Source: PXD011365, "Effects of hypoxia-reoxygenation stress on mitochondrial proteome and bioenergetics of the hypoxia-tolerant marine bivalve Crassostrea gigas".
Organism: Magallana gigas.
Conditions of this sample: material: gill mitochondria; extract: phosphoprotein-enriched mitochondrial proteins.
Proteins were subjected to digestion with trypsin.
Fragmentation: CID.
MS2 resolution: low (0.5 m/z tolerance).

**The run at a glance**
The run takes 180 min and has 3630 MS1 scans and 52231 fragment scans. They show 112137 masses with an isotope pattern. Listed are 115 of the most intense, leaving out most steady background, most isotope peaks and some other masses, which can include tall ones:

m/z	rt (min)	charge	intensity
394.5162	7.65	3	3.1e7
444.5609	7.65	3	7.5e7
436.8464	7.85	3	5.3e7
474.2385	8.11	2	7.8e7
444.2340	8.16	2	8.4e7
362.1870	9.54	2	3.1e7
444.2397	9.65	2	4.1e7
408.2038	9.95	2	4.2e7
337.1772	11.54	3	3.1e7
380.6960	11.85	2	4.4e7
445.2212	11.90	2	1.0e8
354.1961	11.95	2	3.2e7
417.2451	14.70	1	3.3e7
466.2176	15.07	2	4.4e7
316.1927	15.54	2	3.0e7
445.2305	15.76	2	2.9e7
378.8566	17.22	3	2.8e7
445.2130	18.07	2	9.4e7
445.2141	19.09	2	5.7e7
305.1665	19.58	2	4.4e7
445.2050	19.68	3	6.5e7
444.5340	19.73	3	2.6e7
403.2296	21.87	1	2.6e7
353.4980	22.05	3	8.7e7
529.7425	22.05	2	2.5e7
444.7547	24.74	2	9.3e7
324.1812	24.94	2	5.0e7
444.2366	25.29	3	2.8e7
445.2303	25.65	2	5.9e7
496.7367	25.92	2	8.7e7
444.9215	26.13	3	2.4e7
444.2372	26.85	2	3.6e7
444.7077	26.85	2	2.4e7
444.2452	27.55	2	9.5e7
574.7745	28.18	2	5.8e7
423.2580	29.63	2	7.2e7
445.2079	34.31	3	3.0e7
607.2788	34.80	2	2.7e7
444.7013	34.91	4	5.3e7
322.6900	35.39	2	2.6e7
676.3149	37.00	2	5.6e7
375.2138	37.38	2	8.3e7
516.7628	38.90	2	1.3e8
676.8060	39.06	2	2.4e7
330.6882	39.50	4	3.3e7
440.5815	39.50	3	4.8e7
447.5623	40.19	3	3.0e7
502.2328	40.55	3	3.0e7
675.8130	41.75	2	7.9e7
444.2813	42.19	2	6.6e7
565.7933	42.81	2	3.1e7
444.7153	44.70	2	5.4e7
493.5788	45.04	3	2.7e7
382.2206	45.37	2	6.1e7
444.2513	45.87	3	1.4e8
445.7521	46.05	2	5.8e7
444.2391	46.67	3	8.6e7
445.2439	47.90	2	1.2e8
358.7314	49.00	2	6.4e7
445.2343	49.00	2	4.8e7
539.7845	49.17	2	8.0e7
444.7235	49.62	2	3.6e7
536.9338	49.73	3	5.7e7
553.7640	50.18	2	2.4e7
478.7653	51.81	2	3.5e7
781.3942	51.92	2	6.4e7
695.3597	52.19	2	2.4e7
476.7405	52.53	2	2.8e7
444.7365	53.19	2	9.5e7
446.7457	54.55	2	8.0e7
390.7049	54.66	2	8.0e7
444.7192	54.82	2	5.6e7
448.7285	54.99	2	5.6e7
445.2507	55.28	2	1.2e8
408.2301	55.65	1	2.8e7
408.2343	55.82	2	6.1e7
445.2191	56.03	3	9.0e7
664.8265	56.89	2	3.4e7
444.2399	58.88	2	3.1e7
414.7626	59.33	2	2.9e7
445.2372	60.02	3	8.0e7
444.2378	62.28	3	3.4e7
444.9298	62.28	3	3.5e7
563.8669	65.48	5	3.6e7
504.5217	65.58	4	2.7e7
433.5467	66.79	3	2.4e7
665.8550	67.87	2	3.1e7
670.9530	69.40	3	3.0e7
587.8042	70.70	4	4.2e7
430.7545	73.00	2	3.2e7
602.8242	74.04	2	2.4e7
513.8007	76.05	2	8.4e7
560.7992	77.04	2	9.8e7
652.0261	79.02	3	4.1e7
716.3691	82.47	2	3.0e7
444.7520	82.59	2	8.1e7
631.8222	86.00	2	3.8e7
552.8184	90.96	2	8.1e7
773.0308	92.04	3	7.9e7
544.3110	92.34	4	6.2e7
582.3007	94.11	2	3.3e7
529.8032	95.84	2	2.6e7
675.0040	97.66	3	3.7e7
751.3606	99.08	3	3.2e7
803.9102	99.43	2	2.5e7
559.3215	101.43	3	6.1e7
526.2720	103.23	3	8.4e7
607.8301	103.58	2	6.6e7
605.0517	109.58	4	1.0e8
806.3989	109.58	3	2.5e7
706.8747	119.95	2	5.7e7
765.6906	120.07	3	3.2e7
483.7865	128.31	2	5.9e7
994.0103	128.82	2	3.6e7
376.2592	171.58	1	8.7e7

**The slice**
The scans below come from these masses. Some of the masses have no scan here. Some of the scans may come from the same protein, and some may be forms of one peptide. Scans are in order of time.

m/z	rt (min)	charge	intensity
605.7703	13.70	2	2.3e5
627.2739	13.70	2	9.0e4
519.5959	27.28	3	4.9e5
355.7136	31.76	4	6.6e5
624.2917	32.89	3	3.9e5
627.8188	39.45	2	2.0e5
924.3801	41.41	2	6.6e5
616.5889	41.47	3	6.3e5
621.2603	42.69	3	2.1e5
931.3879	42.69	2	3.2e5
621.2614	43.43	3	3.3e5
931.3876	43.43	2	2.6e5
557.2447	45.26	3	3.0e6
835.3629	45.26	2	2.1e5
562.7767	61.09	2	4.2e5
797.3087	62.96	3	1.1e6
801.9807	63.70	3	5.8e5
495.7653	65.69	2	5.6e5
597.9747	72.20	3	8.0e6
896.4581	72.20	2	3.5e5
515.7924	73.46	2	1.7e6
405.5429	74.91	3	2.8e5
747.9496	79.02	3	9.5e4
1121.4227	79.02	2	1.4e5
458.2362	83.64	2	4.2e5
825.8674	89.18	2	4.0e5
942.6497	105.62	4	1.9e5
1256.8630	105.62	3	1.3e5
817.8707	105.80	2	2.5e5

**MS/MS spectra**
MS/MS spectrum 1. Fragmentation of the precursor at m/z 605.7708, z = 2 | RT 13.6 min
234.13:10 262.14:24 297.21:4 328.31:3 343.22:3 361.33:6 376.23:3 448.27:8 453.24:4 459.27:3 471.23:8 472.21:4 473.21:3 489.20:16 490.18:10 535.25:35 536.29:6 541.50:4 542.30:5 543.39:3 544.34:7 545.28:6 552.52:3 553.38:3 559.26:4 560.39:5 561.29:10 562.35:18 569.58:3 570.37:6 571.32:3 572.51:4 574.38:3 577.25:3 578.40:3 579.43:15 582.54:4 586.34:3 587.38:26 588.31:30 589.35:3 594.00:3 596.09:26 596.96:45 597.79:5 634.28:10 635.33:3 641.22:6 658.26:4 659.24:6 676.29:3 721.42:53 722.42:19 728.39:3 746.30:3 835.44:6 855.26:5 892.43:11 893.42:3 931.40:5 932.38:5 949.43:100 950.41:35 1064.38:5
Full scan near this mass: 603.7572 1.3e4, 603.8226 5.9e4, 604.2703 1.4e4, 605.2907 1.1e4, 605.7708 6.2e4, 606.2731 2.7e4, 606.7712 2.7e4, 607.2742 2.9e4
Leading candidate: SC[Propionamide]GGNSVSSVDK
How sure: 0.75
From: Sushi, von Willebrand factor type A, EGF and pentraxin domain-containing protein 1 (A0A8W8JQB4, Magallana gigas), if the peptide is right
Peak assignments: 448.27 -> y4; 535.25 -> y5; 634.28 -> y6; 721.42 -> y7; 835.44 -> y8; 892.43 -> y9; 949.43 -> y10; 562.35 -> y11 2+; 376.23 -> b4; 490.18 -> b5; 577.25 -> b6; 676.29 -> b7; 1064.38 -> b11; 343.22 -> y3-H2O; 559.26 -> b6-H2O; 658.26 -> b7-H2O; 659.24 -> b7-NH3; 746.30 -> b8-NH3; 234.13 -> a2; 262.14 -> y2 or b2; 596.96 -> precursor-H2O 2+; 536.29 -> y5 13C; 635.33 -> y6 13C; 722.42 -> y7 13C; 893.42 -> y9 13C; 950.41 -> y10 13C

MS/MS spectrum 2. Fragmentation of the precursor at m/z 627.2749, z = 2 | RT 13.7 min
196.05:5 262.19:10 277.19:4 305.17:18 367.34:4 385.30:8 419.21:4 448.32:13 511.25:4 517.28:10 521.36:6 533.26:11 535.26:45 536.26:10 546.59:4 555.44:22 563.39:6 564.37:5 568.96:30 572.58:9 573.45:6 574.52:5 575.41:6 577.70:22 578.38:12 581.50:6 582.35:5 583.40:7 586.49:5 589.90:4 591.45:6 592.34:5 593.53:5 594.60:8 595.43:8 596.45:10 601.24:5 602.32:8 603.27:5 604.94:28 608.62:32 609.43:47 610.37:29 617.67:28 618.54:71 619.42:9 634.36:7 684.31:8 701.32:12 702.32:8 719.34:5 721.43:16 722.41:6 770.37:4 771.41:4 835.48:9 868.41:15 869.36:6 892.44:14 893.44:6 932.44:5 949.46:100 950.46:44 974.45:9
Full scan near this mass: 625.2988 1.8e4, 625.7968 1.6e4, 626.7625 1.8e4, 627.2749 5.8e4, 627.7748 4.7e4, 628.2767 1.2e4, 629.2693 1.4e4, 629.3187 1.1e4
Leading candidate: [Carbamidomethyl]-SC[Carbamidomethyl]GGNSVSSVDK
How sure: 0.75
From: Sushi, von Willebrand factor type A, EGF and pentraxin domain-containing protein 1 (A0A8W8JQB4, Magallana gigas), if the peptide is right
Peak assignments: 262.19 -> y2; 448.32 -> y4; 535.26 -> y5; 634.36 -> y6; 721.43 -> y7; 835.48 -> y8; 892.44 -> y9; 949.46 -> y10; 555.44 -> y11 2+; 305.17 -> b2; 419.21 -> b4; 533.26 -> b5; 719.34 -> b7; 517.28 -> y5-H2O; 932.44 -> y10-NH3; 602.32 -> b6-H2O; 701.32 -> b7-H2O; 974.45 -> b10-H2O; 277.19 -> a2; 618.54 -> precursor-H2O 2+; 536.26 -> y5 13C; 722.41 -> y7 13C; 950.46 -> y10 13C

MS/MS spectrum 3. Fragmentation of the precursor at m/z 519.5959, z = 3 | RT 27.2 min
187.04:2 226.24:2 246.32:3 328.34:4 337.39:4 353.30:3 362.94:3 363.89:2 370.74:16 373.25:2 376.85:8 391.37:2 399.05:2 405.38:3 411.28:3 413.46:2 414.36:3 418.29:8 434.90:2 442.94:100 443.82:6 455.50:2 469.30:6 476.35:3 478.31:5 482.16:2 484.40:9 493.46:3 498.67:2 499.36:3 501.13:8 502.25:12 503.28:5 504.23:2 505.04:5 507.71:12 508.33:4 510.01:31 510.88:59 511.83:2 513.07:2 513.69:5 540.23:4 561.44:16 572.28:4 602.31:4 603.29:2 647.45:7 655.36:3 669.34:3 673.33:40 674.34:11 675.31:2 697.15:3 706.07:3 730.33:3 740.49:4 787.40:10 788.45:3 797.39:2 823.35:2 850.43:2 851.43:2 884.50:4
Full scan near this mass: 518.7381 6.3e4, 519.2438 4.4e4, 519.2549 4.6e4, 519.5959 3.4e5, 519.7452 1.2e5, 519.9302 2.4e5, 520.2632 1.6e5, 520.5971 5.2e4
Leading candidate: C[Propionamide]KDPGTPGGAVQEVK
How sure: 0.70
From: Sushi, von Willebrand factor type A, EGF and pentraxin domain-containing protein 1 (A0A8W8JQB4, Magallana gigas), if the peptide is right
Peak assignments: 246.32 -> y2; 602.31 -> y5; 787.40 -> y8; 493.46 -> y10 2+; 418.29 -> b3; 572.28 -> b5; 414.36 -> b8 2+; 478.31 -> b10 2+; 484.40 -> y10-H2O 2+; 561.44 -> y12-H2O 2+; 376.85 -> b7-H2O 2+; 442.94 -> y9 2+ or b9 2+; 673.33 -> b6 or y6; 603.29 -> y5 13C; 788.45 -> y8 13C

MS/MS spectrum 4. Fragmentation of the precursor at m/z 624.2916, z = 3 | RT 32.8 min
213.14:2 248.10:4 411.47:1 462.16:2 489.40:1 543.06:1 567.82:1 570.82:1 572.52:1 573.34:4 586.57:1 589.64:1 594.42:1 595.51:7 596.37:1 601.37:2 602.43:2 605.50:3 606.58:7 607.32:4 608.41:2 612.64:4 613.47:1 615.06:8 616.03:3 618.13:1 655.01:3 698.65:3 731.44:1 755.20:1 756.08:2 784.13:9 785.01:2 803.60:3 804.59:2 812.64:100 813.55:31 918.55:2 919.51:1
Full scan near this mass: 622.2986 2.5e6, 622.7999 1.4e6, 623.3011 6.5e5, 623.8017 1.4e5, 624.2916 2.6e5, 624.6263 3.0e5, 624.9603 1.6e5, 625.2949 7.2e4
Leading candidate: SC[Carbamidomethyl]GGNSVSSVDKTTC[Carbamidomethyl]IAK
How sure: 0.90
From: Sushi, von Willebrand factor type A, EGF and pentraxin domain-containing protein 1 (A0A8W8JQB4, Magallana gigas)
Peak assignments: 605.50 -> y11 2+; 655.01 -> y12 2+; 698.65 -> y13 2+; 784.13 -> y15 2+; 812.64 -> y16 2+; 595.51 -> y17 3+; 248.10 -> b2

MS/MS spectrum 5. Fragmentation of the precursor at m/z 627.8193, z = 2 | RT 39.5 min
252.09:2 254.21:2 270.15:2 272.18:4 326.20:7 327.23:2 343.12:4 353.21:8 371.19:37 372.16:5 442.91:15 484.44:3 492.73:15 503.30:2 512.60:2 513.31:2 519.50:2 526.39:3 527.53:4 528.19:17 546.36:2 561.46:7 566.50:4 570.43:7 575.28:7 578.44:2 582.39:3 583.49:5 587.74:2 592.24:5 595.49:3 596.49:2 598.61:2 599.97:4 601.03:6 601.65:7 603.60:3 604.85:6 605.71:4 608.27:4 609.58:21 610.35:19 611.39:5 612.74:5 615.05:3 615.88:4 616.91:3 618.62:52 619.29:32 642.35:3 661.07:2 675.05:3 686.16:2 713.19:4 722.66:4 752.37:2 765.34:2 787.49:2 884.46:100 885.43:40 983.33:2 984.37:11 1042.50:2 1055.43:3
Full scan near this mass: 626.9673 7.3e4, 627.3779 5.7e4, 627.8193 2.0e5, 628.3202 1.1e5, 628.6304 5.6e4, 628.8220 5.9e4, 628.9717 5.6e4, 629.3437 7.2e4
Leading candidate: DPGTPGGAVQEVK
How sure: 0.98
From: Sushi, von Willebrand factor type A, EGF and pentraxin domain-containing protein 1 (A0A8W8JQB4, Magallana gigas)
Peak assignments: 503.30 -> y4; 787.49 -> y8; 884.46 -> y9; 442.91 -> y9 2+; 1042.50 -> y11; 270.15 -> b3; 371.19 -> b4; 582.39 -> b7; 752.37 -> b9; 252.09 -> b3-H2O; 353.21 -> b4-H2O; 343.12 -> a4; 618.62 -> precursor-H2O 2+; 372.16 -> b4 13C; 885.43 -> y9 13C

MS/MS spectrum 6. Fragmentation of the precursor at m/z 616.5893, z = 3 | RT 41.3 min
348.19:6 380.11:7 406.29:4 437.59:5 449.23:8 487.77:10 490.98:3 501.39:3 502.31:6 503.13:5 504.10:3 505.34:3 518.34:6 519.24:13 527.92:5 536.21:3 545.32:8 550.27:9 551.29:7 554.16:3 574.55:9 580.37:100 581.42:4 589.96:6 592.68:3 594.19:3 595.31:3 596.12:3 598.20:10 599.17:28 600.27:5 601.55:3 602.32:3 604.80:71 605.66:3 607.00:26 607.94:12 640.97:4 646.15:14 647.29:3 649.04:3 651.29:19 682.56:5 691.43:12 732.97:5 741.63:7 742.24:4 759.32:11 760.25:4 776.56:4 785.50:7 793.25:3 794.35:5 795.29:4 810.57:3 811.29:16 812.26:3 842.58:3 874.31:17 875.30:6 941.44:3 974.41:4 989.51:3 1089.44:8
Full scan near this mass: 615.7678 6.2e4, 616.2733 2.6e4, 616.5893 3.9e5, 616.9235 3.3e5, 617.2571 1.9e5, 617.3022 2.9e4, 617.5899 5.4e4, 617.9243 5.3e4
Leading candidate: NC[Carbamidomethyl]DQQIDYC[Carbamidomethyl]TTTSNK
How sure: 0.99
From: Sushi, von Willebrand factor type A, EGF and pentraxin domain-containing protein 1 (A0A8W8JQB4, Magallana gigas)
Peak assignments: 348.19 -> y3; 449.23 -> y4; 550.27 -> y5; 651.29 -> y6; 811.29 -> y7; 406.29 -> y7 2+; 974.41 -> y8; 487.77 -> y8 2+; 1089.44 -> y9; 545.32 -> y9 2+; 646.15 -> b5; 759.32 -> b6; 874.31 -> b7; 519.24 -> b8 2+; 599.17 -> b9 2+; 691.43 -> b11-H2O 2+; 647.29 -> b5 13C; 760.25 -> b6 13C; 812.26 -> y7 13C; 875.30 -> b7 13C

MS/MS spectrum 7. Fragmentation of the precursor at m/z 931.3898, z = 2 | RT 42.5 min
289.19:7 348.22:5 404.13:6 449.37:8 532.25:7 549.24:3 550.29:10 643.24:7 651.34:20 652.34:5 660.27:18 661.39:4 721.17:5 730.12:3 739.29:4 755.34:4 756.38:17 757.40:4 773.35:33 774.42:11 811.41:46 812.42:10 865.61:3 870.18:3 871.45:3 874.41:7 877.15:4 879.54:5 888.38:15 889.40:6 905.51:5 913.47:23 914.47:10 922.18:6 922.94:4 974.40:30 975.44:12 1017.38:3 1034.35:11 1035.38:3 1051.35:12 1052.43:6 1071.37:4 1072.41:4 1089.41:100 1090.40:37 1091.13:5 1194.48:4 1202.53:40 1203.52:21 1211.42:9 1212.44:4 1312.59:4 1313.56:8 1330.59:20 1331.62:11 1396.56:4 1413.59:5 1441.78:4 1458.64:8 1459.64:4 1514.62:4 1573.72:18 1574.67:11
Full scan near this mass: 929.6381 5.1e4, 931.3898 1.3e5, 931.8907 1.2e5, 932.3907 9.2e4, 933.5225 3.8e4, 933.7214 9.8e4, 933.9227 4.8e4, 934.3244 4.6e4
Relative to scan 6, the neutral mass is about 14.02 Da heavier. Recurring here: scan 6's y3, y4, y5, y6, y7, y8 and y9. Shifted by that mass: scan 6's b5 to 660.27, b6 to 773.35, b7 to 888.38.
Leading candidate: NC[Propionamide]DQQIDYC[Carbamidomethyl]TTTSNK
How sure: 0.90
From: Sushi, von Willebrand factor type A, EGF and pentraxin domain-containing protein 1 (A0A8W8JQB4, Magallana gigas)
Peak assignments: 348.22 -> y3; 449.37 -> y4; 550.29 -> y5; 651.34 -> y6; 811.41 -> y7; 974.40 -> y8; 1089.41 -> y9; 1202.53 -> y10; 1330.59 -> y11; 1458.64 -> y12; 1573.72 -> y13; 874.41 -> y14 2+; 289.19 -> b2; 404.13 -> b3; 660.27 -> b5; 773.35 -> b6; 888.38 -> b7; 1051.35 -> b8; 1211.42 -> b9; 1413.59 -> b11; 1514.62 -> b12; 1071.37 -> y9-H2O; 1313.56 -> y11-NH3; 643.24 -> b5-NH3; 755.34 -> b6-H2O; 756.38 -> b6-NH3; 871.45 -> b7-NH3; 1034.35 -> b8-NH3; 1194.48 -> b9-NH3; 1396.56 -> b11-NH3; 652.34 -> y6 13C; 661.39 -> b5 13C; 757.40 -> b6-NH3 13C; 774.42 -> b6 13C; 812.42 -> y7 13C; 889.40 -> b7 13C; 975.44 -> y8 13C; 1035.38 -> b8-NH3 13C; 1052.43 -> b8 13C; 1090.40 -> y9 13C; 1203.52 -> y10 13C; 1212.44 -> b9 13C; 1331.62 -> y11 13C; 1459.64 -> y12 13C; 1574.67 -> y13 13C

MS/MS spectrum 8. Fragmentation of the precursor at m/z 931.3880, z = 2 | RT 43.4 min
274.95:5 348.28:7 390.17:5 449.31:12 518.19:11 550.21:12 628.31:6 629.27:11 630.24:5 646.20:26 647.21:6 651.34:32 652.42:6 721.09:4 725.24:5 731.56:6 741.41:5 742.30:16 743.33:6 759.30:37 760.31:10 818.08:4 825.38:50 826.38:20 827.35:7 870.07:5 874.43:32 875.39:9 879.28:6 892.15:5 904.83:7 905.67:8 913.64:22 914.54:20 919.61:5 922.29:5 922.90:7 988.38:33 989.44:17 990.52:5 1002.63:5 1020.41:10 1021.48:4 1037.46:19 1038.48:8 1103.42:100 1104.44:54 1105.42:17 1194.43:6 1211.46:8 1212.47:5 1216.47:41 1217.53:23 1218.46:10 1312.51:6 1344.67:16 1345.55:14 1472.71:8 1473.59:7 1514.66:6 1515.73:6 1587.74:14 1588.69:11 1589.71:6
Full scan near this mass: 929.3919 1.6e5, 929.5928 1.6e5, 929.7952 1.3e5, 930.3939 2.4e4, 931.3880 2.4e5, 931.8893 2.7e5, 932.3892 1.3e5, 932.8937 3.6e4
The same precursor as scan 7. A modification may sit on another residue here, which would move the fragments between the two sites. Shared peaks include scan 7's b9, b12, y3, y4, y5 and y6.
Leading candidate: NC[Carbamidomethyl]DQQIDYC[Propionamide]TTTSNK
How sure: 0.90
From: Sushi, von Willebrand factor type A, EGF and pentraxin domain-containing protein 1 (A0A8W8JQB4, Magallana gigas)
Peak assignments: 348.28 -> y3; 449.31 -> y4; 550.21 -> y5; 651.34 -> y6; 825.38 -> y7; 988.38 -> y8; 1103.42 -> y9; 1216.47 -> y10; 1344.67 -> y11; 1472.71 -> y12; 1587.74 -> y13; 274.95 -> b2; 390.17 -> b3; 518.19 -> b4; 646.20 -> b5; 759.30 -> b6; 1037.46 -> b8; 1211.46 -> b9; 1312.51 -> b10; 1514.66 -> b12; 628.31 -> b5-H2O; 629.27 -> b5-NH3; 741.41 -> b6-H2O; 742.30 -> b6-NH3; 1020.41 -> b8-NH3; 1194.43 -> b9-NH3; 874.43 -> b7 or y14 2+; 922.29 -> precursor-H2O 2+; 630.24 -> b5-NH3 13C; 647.21 -> b5 13C; 652.42 -> y6 13C; 743.33 -> b6-NH3 13C; 760.31 -> b6 13C; 826.38 -> y7 13C; 989.44 -> y8 13C; 1021.48 -> b8-NH3 13C; 1038.48 -> b8 13C; 1104.44 -> y9 13C; 1212.47 -> b9 13C; 1217.53 -> y10 13C; 1345.55 -> y11 13C; 1473.59 -> y12 13C; 1515.73 -> b12 13C; 1588.69 -> y13 13C

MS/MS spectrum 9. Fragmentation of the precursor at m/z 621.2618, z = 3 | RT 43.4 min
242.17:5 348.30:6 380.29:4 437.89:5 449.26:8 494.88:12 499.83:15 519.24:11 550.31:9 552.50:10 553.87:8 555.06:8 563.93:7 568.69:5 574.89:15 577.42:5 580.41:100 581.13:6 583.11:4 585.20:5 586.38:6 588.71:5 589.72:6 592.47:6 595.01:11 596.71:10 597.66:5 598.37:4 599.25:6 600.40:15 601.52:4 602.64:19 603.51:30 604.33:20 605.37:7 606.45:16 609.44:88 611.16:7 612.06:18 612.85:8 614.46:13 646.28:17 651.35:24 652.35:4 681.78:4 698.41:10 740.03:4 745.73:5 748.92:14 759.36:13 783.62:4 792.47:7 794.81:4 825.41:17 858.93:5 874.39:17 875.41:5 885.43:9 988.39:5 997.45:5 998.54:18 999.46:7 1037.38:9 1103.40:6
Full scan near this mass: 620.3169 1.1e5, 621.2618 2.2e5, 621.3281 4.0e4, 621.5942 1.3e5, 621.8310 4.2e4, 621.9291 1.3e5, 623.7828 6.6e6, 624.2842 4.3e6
The same neutral mass as scan 7, at another charge. A modification may sit on another residue here, which would move the fragments between the two sites. The peaks in common include scan 7's y3, y4, y5 and y6.
Leading candidate: NC[Carbamidomethyl]DQQIDYC[Propionamide]TTTSNK
How sure: 0.90
From: Sushi, von Willebrand factor type A, EGF and pentraxin domain-containing protein 1 (A0A8W8JQB4, Magallana gigas)
Peak assignments: 348.30 -> y3; 449.26 -> y4; 550.31 -> y5; 651.35 -> y6; 825.41 -> y7; 988.39 -> y8; 494.88 -> y8 2+; 552.50 -> y9 2+; 646.28 -> b5; 759.36 -> b6; 437.89 -> b7 2+; 1037.38 -> b8; 519.24 -> b8 2+; 606.45 -> b9 2+; 698.41 -> b11-H2O 2+; 748.92 -> b12-H2O 2+; 792.47 -> b13-H2O 2+; 874.39 -> b7 or y14 2+; 652.35 -> y6 13C

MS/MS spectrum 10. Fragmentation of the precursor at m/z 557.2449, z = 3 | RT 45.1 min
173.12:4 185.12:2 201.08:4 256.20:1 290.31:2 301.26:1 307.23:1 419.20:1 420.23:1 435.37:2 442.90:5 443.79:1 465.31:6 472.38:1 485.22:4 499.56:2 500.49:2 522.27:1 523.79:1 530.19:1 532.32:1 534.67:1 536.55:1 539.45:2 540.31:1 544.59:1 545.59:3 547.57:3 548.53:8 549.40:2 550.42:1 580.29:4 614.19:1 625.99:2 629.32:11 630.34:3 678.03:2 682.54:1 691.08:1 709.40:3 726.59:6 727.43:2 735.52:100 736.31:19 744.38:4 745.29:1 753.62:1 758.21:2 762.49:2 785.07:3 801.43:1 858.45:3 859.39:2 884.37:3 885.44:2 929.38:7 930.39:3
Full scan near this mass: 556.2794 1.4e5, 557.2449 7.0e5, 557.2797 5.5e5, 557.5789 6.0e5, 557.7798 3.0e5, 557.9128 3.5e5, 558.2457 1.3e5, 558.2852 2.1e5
Leading candidate: TVDKIDEC[Carbamidomethyl]EC[Carbamidomethyl]IC[Carbamidomethyl]K
How sure: 0.99
From: Sushi, von Willebrand factor type A, EGF and pentraxin domain-containing protein 1 (A0A8W8JQB4, Magallana gigas)
Peak assignments: 580.29 -> y4; 709.40 -> y5; 735.52 -> y11 2+; 785.07 -> y12 2+; 201.08 -> b2; 762.49 -> b12 2+; 173.12 -> a2

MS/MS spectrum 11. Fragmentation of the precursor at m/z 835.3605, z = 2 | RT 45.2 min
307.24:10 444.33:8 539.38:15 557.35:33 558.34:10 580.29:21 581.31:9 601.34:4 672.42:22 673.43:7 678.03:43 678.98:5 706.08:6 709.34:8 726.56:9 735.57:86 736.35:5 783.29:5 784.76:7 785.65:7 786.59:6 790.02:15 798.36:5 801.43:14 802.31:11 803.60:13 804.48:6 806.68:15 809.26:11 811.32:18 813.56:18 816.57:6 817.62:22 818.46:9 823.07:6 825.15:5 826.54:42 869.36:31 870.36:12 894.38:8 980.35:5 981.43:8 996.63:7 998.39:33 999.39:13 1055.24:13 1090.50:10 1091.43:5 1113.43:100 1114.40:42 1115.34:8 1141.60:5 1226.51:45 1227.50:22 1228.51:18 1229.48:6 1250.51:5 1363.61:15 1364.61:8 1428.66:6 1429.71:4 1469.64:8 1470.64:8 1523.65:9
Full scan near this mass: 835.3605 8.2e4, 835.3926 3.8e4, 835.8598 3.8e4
Same neutral mass as scan 10, at another charge and at about the same time. The peaks in common include that scan's y4, y5 and y11 2+.
Leading candidate: TVDKIDEC[Carbamidomethyl]EC[Carbamidomethyl]IC[Carbamidomethyl]K
How sure: 0.90
From: Sushi, von Willebrand factor type A, EGF and pentraxin domain-containing protein 1 (A0A8W8JQB4, Magallana gigas)
Peak assignments: 307.24 -> y2; 580.29 -> y4; 709.34 -> y5; 869.36 -> y6; 998.39 -> y7; 1113.43 -> y8; 1226.51 -> y9; 678.03 -> y10 2+; 1469.64 -> y11; 735.57 -> y11 2+; 444.33 -> b4; 557.35 -> b5; 672.42 -> b6; 801.43 -> b7; 1090.50 -> b9; 1250.51 -> b10; 1363.61 -> b11; 1523.65 -> b12; 980.35 -> y7-H2O; 981.43 -> y7-NH3; 726.56 -> y11-H2O 2+; 539.38 -> b5-H2O; 783.29 -> b7-H2O; 826.54 -> precursor-H2O 2+; 558.34 -> b5 13C; 581.31 -> y4 13C; 673.43 -> b6 13C; 870.36 -> y6 13C; 999.39 -> y7 13C; 1091.43 -> b9 13C; 1114.40 -> y8 13C; 1227.50 -> y9 13C; 1364.61 -> b11 13C; 1470.64 -> y11 13C

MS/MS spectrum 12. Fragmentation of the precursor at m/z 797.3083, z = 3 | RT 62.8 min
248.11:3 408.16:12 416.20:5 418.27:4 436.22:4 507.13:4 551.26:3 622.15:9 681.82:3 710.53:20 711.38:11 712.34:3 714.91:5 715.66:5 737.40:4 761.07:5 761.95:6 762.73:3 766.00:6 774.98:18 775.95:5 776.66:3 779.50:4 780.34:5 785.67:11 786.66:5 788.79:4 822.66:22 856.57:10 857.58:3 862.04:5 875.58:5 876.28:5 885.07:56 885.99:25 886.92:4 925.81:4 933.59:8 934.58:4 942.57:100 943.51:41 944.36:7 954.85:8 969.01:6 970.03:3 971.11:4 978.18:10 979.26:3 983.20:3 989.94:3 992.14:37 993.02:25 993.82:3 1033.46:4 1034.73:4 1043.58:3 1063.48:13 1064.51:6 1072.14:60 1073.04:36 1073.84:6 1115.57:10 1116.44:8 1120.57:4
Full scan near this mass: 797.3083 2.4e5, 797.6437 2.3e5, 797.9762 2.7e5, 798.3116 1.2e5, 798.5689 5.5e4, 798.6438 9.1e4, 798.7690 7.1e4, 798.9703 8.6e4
Leading candidate: C[Carbamidomethyl]SC[Carbamidomethyl]VDGYEGSLC[Carbamidomethyl]QHSVDEC[Carbamidomethyl]K
How sure: 0.99
From: Sushi, von Willebrand factor type A, EGF and pentraxin domain-containing protein 1 (A0A8W8JQB4, Magallana gigas)
Peak assignments: 436.22 -> y3; 551.26 -> y4; 737.40 -> y6; 681.82 -> y11 2+; 710.53 -> y12 2+; 774.98 -> y13 2+; 856.57 -> y14 2+; 885.07 -> y15 2+; 942.57 -> y16 2+; 992.14 -> y17 2+; 1072.14 -> y18 2+; 248.11 -> b2; 408.16 -> b3; 507.13 -> b4; 622.15 -> b5; 978.18 -> b17 2+; 418.27 -> y3-H2O; 933.59 -> y16-H2O 2+; 1115.57 -> y19 2+ or b10

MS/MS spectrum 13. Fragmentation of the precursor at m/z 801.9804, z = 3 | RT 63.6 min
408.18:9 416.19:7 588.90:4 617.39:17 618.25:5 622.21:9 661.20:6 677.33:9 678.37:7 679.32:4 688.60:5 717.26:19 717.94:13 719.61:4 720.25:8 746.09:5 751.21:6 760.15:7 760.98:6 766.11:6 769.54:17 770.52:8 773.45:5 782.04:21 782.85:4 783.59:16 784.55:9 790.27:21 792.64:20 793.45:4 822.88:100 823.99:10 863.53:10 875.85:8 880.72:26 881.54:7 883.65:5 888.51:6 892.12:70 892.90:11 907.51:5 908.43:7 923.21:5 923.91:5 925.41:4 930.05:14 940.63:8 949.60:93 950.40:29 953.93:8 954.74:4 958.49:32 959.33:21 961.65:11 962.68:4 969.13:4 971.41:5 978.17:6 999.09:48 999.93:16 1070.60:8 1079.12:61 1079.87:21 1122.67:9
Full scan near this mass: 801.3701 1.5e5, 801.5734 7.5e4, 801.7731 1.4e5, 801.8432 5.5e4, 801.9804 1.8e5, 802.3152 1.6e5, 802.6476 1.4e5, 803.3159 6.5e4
Against scan 12, the neutral mass is about 14.02 Da heavier. Shared peaks include that scan's b3, b5 and b17 2+. Shifted by that mass, divided by the ion's charge: that scan's y6 to 751.21, y12 2+ to 717.26, y13 2+ to 782.04, y14 2+ to 863.53, y15 2+ to 892.12.
Leading candidate: C[Carbamidomethyl]SC[Carbamidomethyl]VDGYEGSLC[Carbamidomethyl]QHSVDEC[Propionamide]K
How sure: 0.70
From: Sushi, von Willebrand factor type A, EGF and pentraxin domain-containing protein 1 (A0A8W8JQB4, Magallana gigas), if the peptide is right
Peak assignments: 751.21 -> y6; 888.51 -> y7; 717.26 -> y12 2+; 782.04 -> y13 2+; 863.53 -> y14 2+; 892.12 -> y15 2+; 949.60 -> y16 2+; 999.09 -> y17 2+; 1079.12 -> y18 2+; 1122.67 -> y19 2+; 408.18 -> b3; 622.21 -> b5; 971.41 -> b8; 978.17 -> b17 2+; 661.20 -> b6-H2O

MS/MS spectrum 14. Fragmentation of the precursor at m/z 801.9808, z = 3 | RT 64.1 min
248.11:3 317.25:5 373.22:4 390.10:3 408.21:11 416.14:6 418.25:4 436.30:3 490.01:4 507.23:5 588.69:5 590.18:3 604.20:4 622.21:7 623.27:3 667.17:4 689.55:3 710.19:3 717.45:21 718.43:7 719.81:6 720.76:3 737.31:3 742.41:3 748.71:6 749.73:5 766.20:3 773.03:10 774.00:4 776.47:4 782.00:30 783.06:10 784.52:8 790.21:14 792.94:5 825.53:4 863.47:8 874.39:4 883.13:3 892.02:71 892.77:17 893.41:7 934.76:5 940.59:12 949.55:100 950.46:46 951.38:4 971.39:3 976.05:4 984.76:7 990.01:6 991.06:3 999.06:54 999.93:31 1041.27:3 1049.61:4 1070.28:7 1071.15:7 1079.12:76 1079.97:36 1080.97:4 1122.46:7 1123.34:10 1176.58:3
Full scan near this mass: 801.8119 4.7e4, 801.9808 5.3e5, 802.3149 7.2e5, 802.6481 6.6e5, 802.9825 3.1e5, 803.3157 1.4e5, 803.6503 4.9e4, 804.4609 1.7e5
Against scan 12, this peptide measures about 14.02 Da heavier. Recurring here: scan 12's b2, b3, b4, b5, y3 and y6. Moved by the same mass, divided by the ion's charge: that scan's y12 2+ to 717.45, y13 2+ to 782.00, y14 2+ to 863.47, y15 2+ to 892.02, y16 2+ to 949.55.
Leading candidate: C[Carbamidomethyl]SC[Carbamidomethyl]VDGYEGSLC[Propionamide]QHSVDEC[Carbamidomethyl]K
How sure: 0.70
From: Sushi, von Willebrand factor type A, EGF and pentraxin domain-containing protein 1 (A0A8W8JQB4, Magallana gigas), if the peptide is right
Peak assignments: 436.30 -> y3; 737.31 -> y6; 874.39 -> y7; 1176.58 -> y9; 717.45 -> y12 2+; 782.00 -> y13 2+; 863.47 -> y14 2+; 892.02 -> y15 2+; 949.55 -> y16 2+; 999.06 -> y17 2+; 1079.12 -> y18 2+; 1122.46 -> y19 2+; 248.11 -> b2; 408.21 -> b3; 507.23 -> b4; 622.21 -> b5; 971.39 -> b8; 1049.61 -> b18 2+; 418.25 -> y3-H2O; 773.03 -> y13-H2O 2+; 940.59 -> y16-H2O 2+; 390.10 -> b3-H2O; 604.20 -> b5-H2O; 623.27 -> b5 13C

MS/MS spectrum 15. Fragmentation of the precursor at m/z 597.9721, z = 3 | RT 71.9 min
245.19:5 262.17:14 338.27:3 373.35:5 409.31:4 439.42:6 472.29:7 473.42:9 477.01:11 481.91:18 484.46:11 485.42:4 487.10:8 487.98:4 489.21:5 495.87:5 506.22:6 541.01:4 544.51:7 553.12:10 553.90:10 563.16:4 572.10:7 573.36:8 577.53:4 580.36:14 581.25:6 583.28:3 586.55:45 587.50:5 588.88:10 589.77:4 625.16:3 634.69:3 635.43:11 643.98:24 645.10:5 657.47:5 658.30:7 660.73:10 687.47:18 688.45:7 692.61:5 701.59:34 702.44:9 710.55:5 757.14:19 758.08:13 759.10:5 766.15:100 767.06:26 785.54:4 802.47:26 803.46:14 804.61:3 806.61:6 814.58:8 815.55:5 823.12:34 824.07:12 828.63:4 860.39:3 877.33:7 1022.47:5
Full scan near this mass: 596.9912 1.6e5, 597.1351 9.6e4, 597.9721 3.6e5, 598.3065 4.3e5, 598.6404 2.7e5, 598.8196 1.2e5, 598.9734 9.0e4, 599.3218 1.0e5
Leading candidate: FNEDQKDIDNTVILK
How sure: 0.90
From: Sushi, von Willebrand factor type A, EGF and pentraxin domain-containing protein 1 (A0A8W8JQB4, Magallana gigas)
Peak assignments: 373.35 -> y3; 472.29 -> y4; 573.36 -> y5; 687.47 -> y6; 802.47 -> y7; 643.98 -> y11 2+; 701.59 -> y12 2+; 766.15 -> y13 2+; 823.12 -> y14 2+; 262.17 -> b2; 506.22 -> b4; 877.33 -> b7; 439.42 -> b7 2+; 495.87 -> b8 2+; 553.12 -> b9 2+; 660.73 -> b11 2+; 710.55 -> b12 2+; 757.14 -> y13-H2O 2+; 489.21 -> b4-NH3; 487.10 -> b8-H2O 2+ or b8-NH3 2+; 688.45 -> y6 13C; 803.46 -> y7 13C

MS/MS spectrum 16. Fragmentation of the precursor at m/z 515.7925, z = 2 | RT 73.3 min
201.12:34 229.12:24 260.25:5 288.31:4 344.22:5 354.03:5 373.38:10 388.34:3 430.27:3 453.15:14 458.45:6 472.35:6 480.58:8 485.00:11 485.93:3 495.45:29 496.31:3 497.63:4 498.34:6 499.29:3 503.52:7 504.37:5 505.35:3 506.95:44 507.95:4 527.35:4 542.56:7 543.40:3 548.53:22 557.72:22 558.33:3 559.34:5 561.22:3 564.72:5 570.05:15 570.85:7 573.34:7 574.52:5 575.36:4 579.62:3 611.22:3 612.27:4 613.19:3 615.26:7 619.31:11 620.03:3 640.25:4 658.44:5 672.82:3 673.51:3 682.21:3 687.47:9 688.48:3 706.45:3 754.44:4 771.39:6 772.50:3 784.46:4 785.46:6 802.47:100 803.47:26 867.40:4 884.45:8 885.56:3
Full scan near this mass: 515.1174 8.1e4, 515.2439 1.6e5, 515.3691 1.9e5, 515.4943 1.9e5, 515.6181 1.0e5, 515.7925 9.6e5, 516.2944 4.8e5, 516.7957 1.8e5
Relative to scan 15, the neutral mass is about 761.32 Da lighter. The peaks in common include that scan's y3, y4, y5, y6 and y7.
Leading candidate: DIDNTVILK
How sure: 0.99
From: Sushi, von Willebrand factor type A, EGF and pentraxin domain-containing protein 1 (A0A8W8JQB4, Magallana gigas)
Peak assignments: 260.25 -> y2; 373.38 -> y3; 472.35 -> y4; 573.34 -> y5; 687.47 -> y6; 802.47 -> y7; 229.12 -> b2; 559.34 -> b5; 658.44 -> b6; 771.39 -> b7; 884.45 -> b8; 784.46 -> y7-H2O; 785.46 -> y7-NH3; 640.25 -> b6-H2O; 754.44 -> b7-NH3; 867.40 -> b8-NH3; 201.12 -> a2; 506.95 -> precursor-H2O 2+; 688.48 -> y6 13C; 772.50 -> b7 13C; 803.47 -> y7 13C; 885.56 -> b8 13C

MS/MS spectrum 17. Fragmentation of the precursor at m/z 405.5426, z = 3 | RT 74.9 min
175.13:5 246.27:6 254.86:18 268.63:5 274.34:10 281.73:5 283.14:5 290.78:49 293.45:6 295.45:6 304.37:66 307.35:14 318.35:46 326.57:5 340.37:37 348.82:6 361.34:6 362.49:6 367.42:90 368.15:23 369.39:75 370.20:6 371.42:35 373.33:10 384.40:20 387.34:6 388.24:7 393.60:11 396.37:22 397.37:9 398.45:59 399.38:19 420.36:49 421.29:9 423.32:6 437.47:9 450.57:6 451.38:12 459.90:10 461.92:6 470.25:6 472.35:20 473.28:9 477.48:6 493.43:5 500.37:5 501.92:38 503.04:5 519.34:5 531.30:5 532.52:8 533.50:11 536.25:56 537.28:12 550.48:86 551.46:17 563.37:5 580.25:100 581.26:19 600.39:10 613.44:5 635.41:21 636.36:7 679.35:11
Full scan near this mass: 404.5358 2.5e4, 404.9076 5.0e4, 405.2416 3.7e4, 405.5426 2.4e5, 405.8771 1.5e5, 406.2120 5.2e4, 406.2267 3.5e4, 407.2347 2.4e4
Leading candidate: WHVIVC[Carbamidomethyl]SWK
How sure: 0.95
From: Sushi, von Willebrand factor type A, EGF and pentraxin domain-containing protein 1 (A0A8W8JQB4, Magallana gigas)
Peak assignments: 420.36 -> y3; 580.25 -> y4; 290.78 -> y4 2+; 679.35 -> y5; 340.37 -> y5 2+; 423.32 -> b3; 536.25 -> b4; 268.63 -> b4 2+; 635.41 -> b5; 318.35 -> b5 2+; 398.45 -> b6 2+; 421.29 -> y3 13C; 537.28 -> b4 13C; 581.26 -> y4 13C; 636.36 -> b5 13C

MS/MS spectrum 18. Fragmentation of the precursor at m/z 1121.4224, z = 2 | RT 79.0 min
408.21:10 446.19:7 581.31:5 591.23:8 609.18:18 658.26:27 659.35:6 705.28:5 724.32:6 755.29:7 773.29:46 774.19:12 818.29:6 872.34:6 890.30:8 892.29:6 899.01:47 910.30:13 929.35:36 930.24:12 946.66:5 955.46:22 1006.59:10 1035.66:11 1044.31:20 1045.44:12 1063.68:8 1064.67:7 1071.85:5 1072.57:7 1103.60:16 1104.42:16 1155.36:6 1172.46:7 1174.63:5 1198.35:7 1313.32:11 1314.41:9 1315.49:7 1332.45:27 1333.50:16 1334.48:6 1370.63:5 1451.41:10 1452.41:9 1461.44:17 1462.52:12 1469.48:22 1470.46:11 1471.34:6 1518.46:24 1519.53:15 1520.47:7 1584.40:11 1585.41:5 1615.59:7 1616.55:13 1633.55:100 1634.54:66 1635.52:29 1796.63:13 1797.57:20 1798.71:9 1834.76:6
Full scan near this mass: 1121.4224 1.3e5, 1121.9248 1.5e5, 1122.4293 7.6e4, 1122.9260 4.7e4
Leading candidate: DGC[Carbamidomethyl]LYNGEC[Carbamidomethyl]EDGVDSYTC[Carbamidomethyl]K
How sure: 0.99
From: Sushi, von Willebrand factor type A, EGF and pentraxin domain-containing protein 1 (A0A8W8JQB4, Magallana gigas)
Peak assignments: 408.21 -> y3; 658.26 -> y5; 773.29 -> y6; 872.34 -> y7; 929.35 -> y8; 1044.31 -> y9; 1333.50 -> y11; 1462.52 -> y12; 1519.53 -> y13; 1633.55 -> y14; 1796.63 -> y15; 899.01 -> y15 2+; 955.46 -> y16 2+; 1035.66 -> y17 2+; 446.19 -> b4; 609.18 -> b5; 1198.35 -> b10; 1313.32 -> b11; 1469.48 -> b13; 1584.40 -> b14; 1834.76 -> b16; 755.29 -> y6-H2O; 1155.36 -> y10-H2O; 1615.59 -> y14-H2O; 1616.55 -> y14-NH3; 591.23 -> b5-H2O; 705.28 -> b6-H2O; 892.29 -> b8-NH3; 1451.41 -> b13-H2O; 581.31 -> a5; 659.35 -> y5 13C; 774.19 -> y6 13C; 930.24 -> y8 13C; 1045.44 -> y9 13C; 1314.41 -> b11 13C; 1334.48 -> y11 13C; 1452.41 -> b13-H2O 13C; 1470.46 -> b13 13C; 1520.47 -> y13 13C; 1585.41 -> b14 13C; 1634.54 -> y14 13C

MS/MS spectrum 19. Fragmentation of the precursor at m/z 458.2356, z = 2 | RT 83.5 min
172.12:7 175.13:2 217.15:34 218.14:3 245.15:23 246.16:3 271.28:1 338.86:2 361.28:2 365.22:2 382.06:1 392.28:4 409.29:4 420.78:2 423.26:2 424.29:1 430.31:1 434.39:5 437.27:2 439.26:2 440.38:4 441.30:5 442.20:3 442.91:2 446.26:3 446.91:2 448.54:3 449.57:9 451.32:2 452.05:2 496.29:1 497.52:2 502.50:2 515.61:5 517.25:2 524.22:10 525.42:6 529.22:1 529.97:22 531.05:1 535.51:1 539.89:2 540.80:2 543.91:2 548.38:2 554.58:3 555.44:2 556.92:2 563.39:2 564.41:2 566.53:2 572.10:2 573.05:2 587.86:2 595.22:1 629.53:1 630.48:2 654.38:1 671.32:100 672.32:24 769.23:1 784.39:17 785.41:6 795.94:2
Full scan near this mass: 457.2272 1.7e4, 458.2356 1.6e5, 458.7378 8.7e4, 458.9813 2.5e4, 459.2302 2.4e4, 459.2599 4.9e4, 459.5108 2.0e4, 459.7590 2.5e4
Leading candidate: MLFYVDK
How sure: 0.99
From: Sushi, von Willebrand factor type A, EGF and pentraxin domain-containing protein 1 (A0A8W8JQB4, Magallana gigas)
Peak assignments: 361.28 -> y3; 524.22 -> y4; 671.32 -> y5; 784.39 -> y6; 245.15 -> b2; 392.28 -> b3; 217.15 -> a2; 672.32 -> y5 13C; 785.41 -> y6 13C

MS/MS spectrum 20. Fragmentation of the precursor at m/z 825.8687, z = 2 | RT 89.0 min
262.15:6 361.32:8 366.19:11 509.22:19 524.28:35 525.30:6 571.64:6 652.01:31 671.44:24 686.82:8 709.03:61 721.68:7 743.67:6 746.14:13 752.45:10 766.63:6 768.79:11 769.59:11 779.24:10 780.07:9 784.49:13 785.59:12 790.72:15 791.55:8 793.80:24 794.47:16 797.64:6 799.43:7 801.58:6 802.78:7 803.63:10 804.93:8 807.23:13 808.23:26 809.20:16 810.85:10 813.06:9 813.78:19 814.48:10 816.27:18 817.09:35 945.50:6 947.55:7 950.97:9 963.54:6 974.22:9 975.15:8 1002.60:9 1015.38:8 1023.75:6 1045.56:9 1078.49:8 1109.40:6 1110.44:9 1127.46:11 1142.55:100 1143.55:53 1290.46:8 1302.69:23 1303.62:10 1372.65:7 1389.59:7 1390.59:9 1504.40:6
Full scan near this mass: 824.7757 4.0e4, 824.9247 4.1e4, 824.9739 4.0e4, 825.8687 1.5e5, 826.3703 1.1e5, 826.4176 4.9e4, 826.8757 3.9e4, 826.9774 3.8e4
Relative to scan 19, this peptide measures about 735.27 Da heavier. The peaks in common include that scan's y3, y4, y5 and y6. Moved by the same mass: scan 19's b3 to 1127.46 (b9 here).
Leading candidate: FSNC[Carbamidomethyl]PNM[Oxidation]LFYVDK
How sure: 0.99
From: Sushi, von Willebrand factor type A, EGF and pentraxin domain-containing protein 1 (A0A8W8JQB4, Magallana gigas)
Peak assignments: 262.15 -> y2; 361.32 -> y3; 524.28 -> y4; 671.44 -> y5; 784.49 -> y6; 1045.56 -> y8; 1142.55 -> y9; 1302.69 -> y10; 652.01 -> y10 2+; 709.03 -> y11 2+; 752.45 -> y12 2+; 509.22 -> b4; 1127.46 -> b9; 1290.46 -> b10; 1389.59 -> b11; 963.54 -> b8-NH3; 1109.40 -> b9-H2O; 1110.44 -> b9-NH3; 1372.65 -> b11-NH3; 817.09 -> precursor-H2O 2+; 525.30 -> y4 13C; 1143.55 -> y9 13C; 1303.62 -> y10 13C

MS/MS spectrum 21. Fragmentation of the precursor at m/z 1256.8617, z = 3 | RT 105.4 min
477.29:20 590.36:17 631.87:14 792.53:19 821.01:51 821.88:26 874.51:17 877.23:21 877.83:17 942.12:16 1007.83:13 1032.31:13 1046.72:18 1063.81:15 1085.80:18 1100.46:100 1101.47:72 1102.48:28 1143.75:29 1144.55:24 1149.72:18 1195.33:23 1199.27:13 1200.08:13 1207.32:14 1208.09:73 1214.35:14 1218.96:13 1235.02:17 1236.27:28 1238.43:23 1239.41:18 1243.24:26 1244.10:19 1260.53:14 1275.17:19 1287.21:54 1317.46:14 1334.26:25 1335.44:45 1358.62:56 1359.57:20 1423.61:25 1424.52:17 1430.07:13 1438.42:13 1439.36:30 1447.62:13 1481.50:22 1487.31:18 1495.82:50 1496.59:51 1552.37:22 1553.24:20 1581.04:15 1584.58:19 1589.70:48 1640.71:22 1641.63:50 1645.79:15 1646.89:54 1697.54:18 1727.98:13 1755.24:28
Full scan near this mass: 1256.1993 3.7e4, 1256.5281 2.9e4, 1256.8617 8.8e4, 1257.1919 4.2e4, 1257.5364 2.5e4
Leading candidate: TTLC[Carbamidomethyl]STLNC[Carbamidomethyl]GSSAQC[Carbamidomethyl]N[Deamidated]EEIGC[Carbamidomethyl]YC[Carbamidomethyl]PEGNILTDNK isolated at M+1
How sure: 0.75
Runners-up: TTLC[Carbamidomethyl]STLNC[Carbamidomethyl]GSSAQ[Deamidated]C[Carbamidomethyl]NEEIGC[Carbamidomethyl]YC[Carbamidomethyl]PEGNILTDNK isolated at M+1 (prob. 0.05); TTLC[Carbamidomethyl]STLN[Deamidated]C[Carbamidomethyl]GSSAQC[Carbamidomethyl]NEEIGC[Carbamidomethyl]YC[Carbamidomethyl]PEGNILTDNK isolated at M+1 (prob. 0.05)
From: Sushi, von Willebrand factor type A, EGF and pentraxin domain-containing protein 1 (A0A8W8JQB4, Magallana gigas)
Peak assignments (best match): 477.29 -> y4; 590.36 -> y5; 874.51 -> y8; 1100.46 -> y10; 1260.53 -> y11; 1423.61 -> y12; 792.53 -> y13 2+; 1640.71 -> y14; 821.01 -> y14 2+; 942.12 -> y16 2+; 1208.09 -> y20 2+; 1287.21 -> y22 2+; 1439.36 -> y25 2+; 1496.59 -> y26 2+; 1646.89 -> y29 2+; 1195.33 -> b11; 1481.50 -> b14; 1641.63 -> b15; 1007.83 -> b18 2+; 1447.62 -> b25 2+; 1589.70 -> b28 2+; 1430.07 -> y25-H2O 2+; 1335.44 -> b13-H2O; 1101.47 -> y10 13C; 1424.52 -> y12 13C

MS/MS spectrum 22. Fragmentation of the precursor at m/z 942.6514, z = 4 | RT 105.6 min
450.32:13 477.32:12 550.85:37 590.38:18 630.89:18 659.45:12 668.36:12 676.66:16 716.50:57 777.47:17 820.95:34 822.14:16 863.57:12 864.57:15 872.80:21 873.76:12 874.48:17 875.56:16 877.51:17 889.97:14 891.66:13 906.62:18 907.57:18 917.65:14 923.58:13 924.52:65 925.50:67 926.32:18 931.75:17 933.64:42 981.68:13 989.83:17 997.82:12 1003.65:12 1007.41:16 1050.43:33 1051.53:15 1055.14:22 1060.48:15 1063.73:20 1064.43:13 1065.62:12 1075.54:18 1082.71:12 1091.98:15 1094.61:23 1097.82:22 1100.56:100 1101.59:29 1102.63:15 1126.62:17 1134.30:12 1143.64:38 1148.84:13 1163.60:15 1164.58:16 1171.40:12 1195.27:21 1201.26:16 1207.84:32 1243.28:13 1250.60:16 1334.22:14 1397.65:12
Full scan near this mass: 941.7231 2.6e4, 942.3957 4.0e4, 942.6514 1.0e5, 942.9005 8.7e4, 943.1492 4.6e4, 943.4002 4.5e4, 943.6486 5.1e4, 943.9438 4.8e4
Leading candidate: TTLC[Carbamidomethyl]STLNC[Carbamidomethyl]GSSAQC[Carbamidomethyl]NEEIGC[Carbamidomethyl]YC[Carbamidomethyl]PEGNILTDNK isolated at M+1
How sure: 0.95
From: Sushi, von Willebrand factor type A, EGF and pentraxin domain-containing protein 1 (A0A8W8JQB4, Magallana gigas)
Peak assignments: 477.32 -> y4; 590.38 -> y5; 874.48 -> y8; 1003.65 -> y9; 1100.56 -> y10; 550.85 -> y10 2+; 630.89 -> y11 2+; 820.95 -> y14 2+; 877.51 -> y15 2+; 1063.73 -> y18 2+; 1143.64 -> y19 2+; 1207.84 -> y20 2+; 1243.28 -> y21 2+; 777.47 -> b7; 1007.41 -> b18 2+; 1334.22 -> b23 2+; 1163.60 -> b21-H2O 2+; 1101.59 -> y10 13C

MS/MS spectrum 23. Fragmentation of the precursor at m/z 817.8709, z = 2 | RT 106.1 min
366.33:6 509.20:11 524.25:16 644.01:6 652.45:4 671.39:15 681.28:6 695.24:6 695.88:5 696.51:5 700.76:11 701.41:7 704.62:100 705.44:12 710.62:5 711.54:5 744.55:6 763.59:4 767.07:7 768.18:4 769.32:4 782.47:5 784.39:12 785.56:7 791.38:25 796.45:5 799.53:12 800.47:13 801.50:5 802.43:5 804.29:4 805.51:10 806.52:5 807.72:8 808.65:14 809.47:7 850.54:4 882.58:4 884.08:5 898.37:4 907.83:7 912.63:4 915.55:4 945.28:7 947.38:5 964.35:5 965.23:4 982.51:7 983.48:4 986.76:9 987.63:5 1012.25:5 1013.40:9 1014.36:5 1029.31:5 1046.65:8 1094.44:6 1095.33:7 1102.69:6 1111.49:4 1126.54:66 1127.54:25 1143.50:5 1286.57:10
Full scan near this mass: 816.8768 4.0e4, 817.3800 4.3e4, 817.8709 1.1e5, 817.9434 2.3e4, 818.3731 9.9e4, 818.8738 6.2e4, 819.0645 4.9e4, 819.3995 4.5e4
Relative to scan 20, the neutral mass is about 16.00 Da lighter. Shared peaks include scan 20's b4, y4, y5 and y6. Moved by the same mass, divided by the ion's charge: that scan's b9 to 1111.49, y9 to 1126.54, y10 to 1286.57, y11 2+ to 700.76.
Leading candidate: FSNC[Carbamidomethyl]PNMLFYVDK
How sure: 0.99
From: Sushi, von Willebrand factor type A, EGF and pentraxin domain-containing protein 1 (A0A8W8JQB4, Magallana gigas)
Peak assignments: 524.25 -> y4; 671.39 -> y5; 784.39 -> y6; 915.55 -> y7; 1126.54 -> y9; 1286.57 -> y10; 700.76 -> y11 2+; 509.20 -> b4; 964.35 -> b8; 1111.49 -> b9; 898.37 -> y7-NH3; 947.38 -> b8-NH3; 1094.44 -> b9-NH3; 808.65 -> precursor-H2O 2+; 785.56 -> y6 13C; 1127.54 -> y9 13C

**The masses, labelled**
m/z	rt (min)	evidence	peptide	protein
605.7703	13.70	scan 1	SC[Propionamide]GGNSVSSVDK (uncertain)	Sushi, von Willebrand factor type A, EGF and pentraxin domain-containing protein 1 (A0A8W8JQB4), if the peptide is right
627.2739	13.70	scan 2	[Carbamidomethyl]-SC[Carbamidomethyl]GGNSVSSVDK (uncertain)	Sushi, von Willebrand factor type A, EGF and pentraxin domain-containing protein 1 (A0A8W8JQB4), if the peptide is right
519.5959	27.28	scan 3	C[Propionamide]KDPGTPGGAVQEVK (uncertain)	Sushi, von Willebrand factor type A, EGF and pentraxin domain-containing protein 1 (A0A8W8JQB4), if the peptide is right
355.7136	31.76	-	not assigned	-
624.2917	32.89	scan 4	SC[Carbamidomethyl]GGNSVSSVDKTTC[Carbamidomethyl]IAK	Sushi, von Willebrand factor type A, EGF and pentraxin domain-containing protein 1 (A0A8W8JQB4)
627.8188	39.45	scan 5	DPGTPGGAVQEVK	Sushi, von Willebrand factor type A, EGF and pentraxin domain-containing protein 1 (A0A8W8JQB4)
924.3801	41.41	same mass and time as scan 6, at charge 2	NC[Carbamidomethyl]DQQIDYC[Carbamidomethyl]TTTSNK	Sushi, von Willebrand factor type A, EGF and pentraxin domain-containing protein 1 (A0A8W8JQB4)
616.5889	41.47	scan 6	NC[Carbamidomethyl]DQQIDYC[Carbamidomethyl]TTTSNK	Sushi, von Willebrand factor type A, EGF and pentraxin domain-containing protein 1 (A0A8W8JQB4)
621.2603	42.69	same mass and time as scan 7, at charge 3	NC[Propionamide]DQQIDYC[Carbamidomethyl]TTTSNK	Sushi, von Willebrand factor type A, EGF and pentraxin domain-containing protein 1 (A0A8W8JQB4)
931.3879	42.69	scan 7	NC[Propionamide]DQQIDYC[Carbamidomethyl]TTTSNK	Sushi, von Willebrand factor type A, EGF and pentraxin domain-containing protein 1 (A0A8W8JQB4)
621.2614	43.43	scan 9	NC[Carbamidomethyl]DQQIDYC[Propionamide]TTTSNK	Sushi, von Willebrand factor type A, EGF and pentraxin domain-containing protein 1 (A0A8W8JQB4)
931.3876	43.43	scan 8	NC[Carbamidomethyl]DQQIDYC[Propionamide]TTTSNK	Sushi, von Willebrand factor type A, EGF and pentraxin domain-containing protein 1 (A0A8W8JQB4)
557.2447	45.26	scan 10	TVDKIDEC[Carbamidomethyl]EC[Carbamidomethyl]IC[Carbamidomethyl]K	Sushi, von Willebrand factor type A, EGF and pentraxin domain-containing protein 1 (A0A8W8JQB4)
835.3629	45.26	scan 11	TVDKIDEC[Carbamidomethyl]EC[Carbamidomethyl]IC[Carbamidomethyl]K	Sushi, von Willebrand factor type A, EGF and pentraxin domain-containing protein 1 (A0A8W8JQB4)
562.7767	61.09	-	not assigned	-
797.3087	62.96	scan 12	C[Carbamidomethyl]SC[Carbamidomethyl]VDGYEGSLC[Carbamidomethyl]QHSVDEC[Carbamidomethyl]K	Sushi, von Willebrand factor type A, EGF and pentraxin domain-containing protein 1 (A0A8W8JQB4)
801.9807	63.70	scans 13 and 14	C[Carbamidomethyl]SC[Carbamidomethyl]VDGYEGSLC[Propionamide]QHSVDEC[Carbamidomethyl]K (uncertain)	Sushi, von Willebrand factor type A, EGF and pentraxin domain-containing protein 1 (A0A8W8JQB4), if the peptide is right
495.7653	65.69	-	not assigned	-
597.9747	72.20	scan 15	FNEDQKDIDNTVILK	Sushi, von Willebrand factor type A, EGF and pentraxin domain-containing protein 1 (A0A8W8JQB4)
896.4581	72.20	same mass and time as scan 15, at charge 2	FNEDQKDIDNTVILK	Sushi, von Willebrand factor type A, EGF and pentraxin domain-containing protein 1 (A0A8W8JQB4)
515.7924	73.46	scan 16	DIDNTVILK	Sushi, von Willebrand factor type A, EGF and pentraxin domain-containing protein 1 (A0A8W8JQB4)
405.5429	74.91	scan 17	WHVIVC[Carbamidomethyl]SWK	Sushi, von Willebrand factor type A, EGF and pentraxin domain-containing protein 1 (A0A8W8JQB4)
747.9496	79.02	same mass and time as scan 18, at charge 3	DGC[Carbamidomethyl]LYNGEC[Carbamidomethyl]EDGVDSYTC[Carbamidomethyl]K	Sushi, von Willebrand factor type A, EGF and pentraxin domain-containing protein 1 (A0A8W8JQB4)
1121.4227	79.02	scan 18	DGC[Carbamidomethyl]LYNGEC[Carbamidomethyl]EDGVDSYTC[Carbamidomethyl]K	Sushi, von Willebrand factor type A, EGF and pentraxin domain-containing protein 1 (A0A8W8JQB4)
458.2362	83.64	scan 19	MLFYVDK	Sushi, von Willebrand factor type A, EGF and pentraxin domain-containing protein 1 (A0A8W8JQB4)
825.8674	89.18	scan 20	FSNC[Carbamidomethyl]PNM[Oxidation]LFYVDK	Sushi, von Willebrand factor type A, EGF and pentraxin domain-containing protein 1 (A0A8W8JQB4)
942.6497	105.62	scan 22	TTLC[Carbamidomethyl]STLNC[Carbamidomethyl]GSSAQC[Carbamidomethyl]NEEIGC[Carbamidomethyl]YC[Carbamidomethyl]PEGNILTDNK isolated at M+1	Sushi, von Willebrand factor type A, EGF and pentraxin domain-containing protein 1 (A0A8W8JQB4)
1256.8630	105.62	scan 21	TTLC[Carbamidomethyl]STLNC[Carbamidomethyl]GSSAQC[Carbamidomethyl]N[Deamidated]EEIGC[Carbamidomethyl]YC[Carbamidomethyl]PEGNILTDNK isolated at M+1 (uncertain)	Sushi, von Willebrand factor type A, EGF and pentraxin domain-containing protein 1 (A0A8W8JQB4)
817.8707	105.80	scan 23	FSNC[Carbamidomethyl]PNMLFYVDK	Sushi, von Willebrand factor type A, EGF and pentraxin domain-containing protein 1 (A0A8W8JQB4)

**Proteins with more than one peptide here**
- Scans 4, 5, 6, 7, 8, 9, 10, 11, 12, 15, 16, 17, 18, 19, 20, 21, 22 and 23: 12 peptides of Sushi, von Willebrand factor type A, EGF and pentraxin domain-containing protein 1 (A0A8W8JQB4, Magallana gigas). These scans cover residues 1109-1121, 1173-1185, 1565-1582, 1905-1923, 1996-2015, 2064-2076, 2121-2135, 2251-2283, 2327-2341 and 2380-2388 of its 3097 residues. Scans 1, 2, 3, 13 and 14 may belong here too.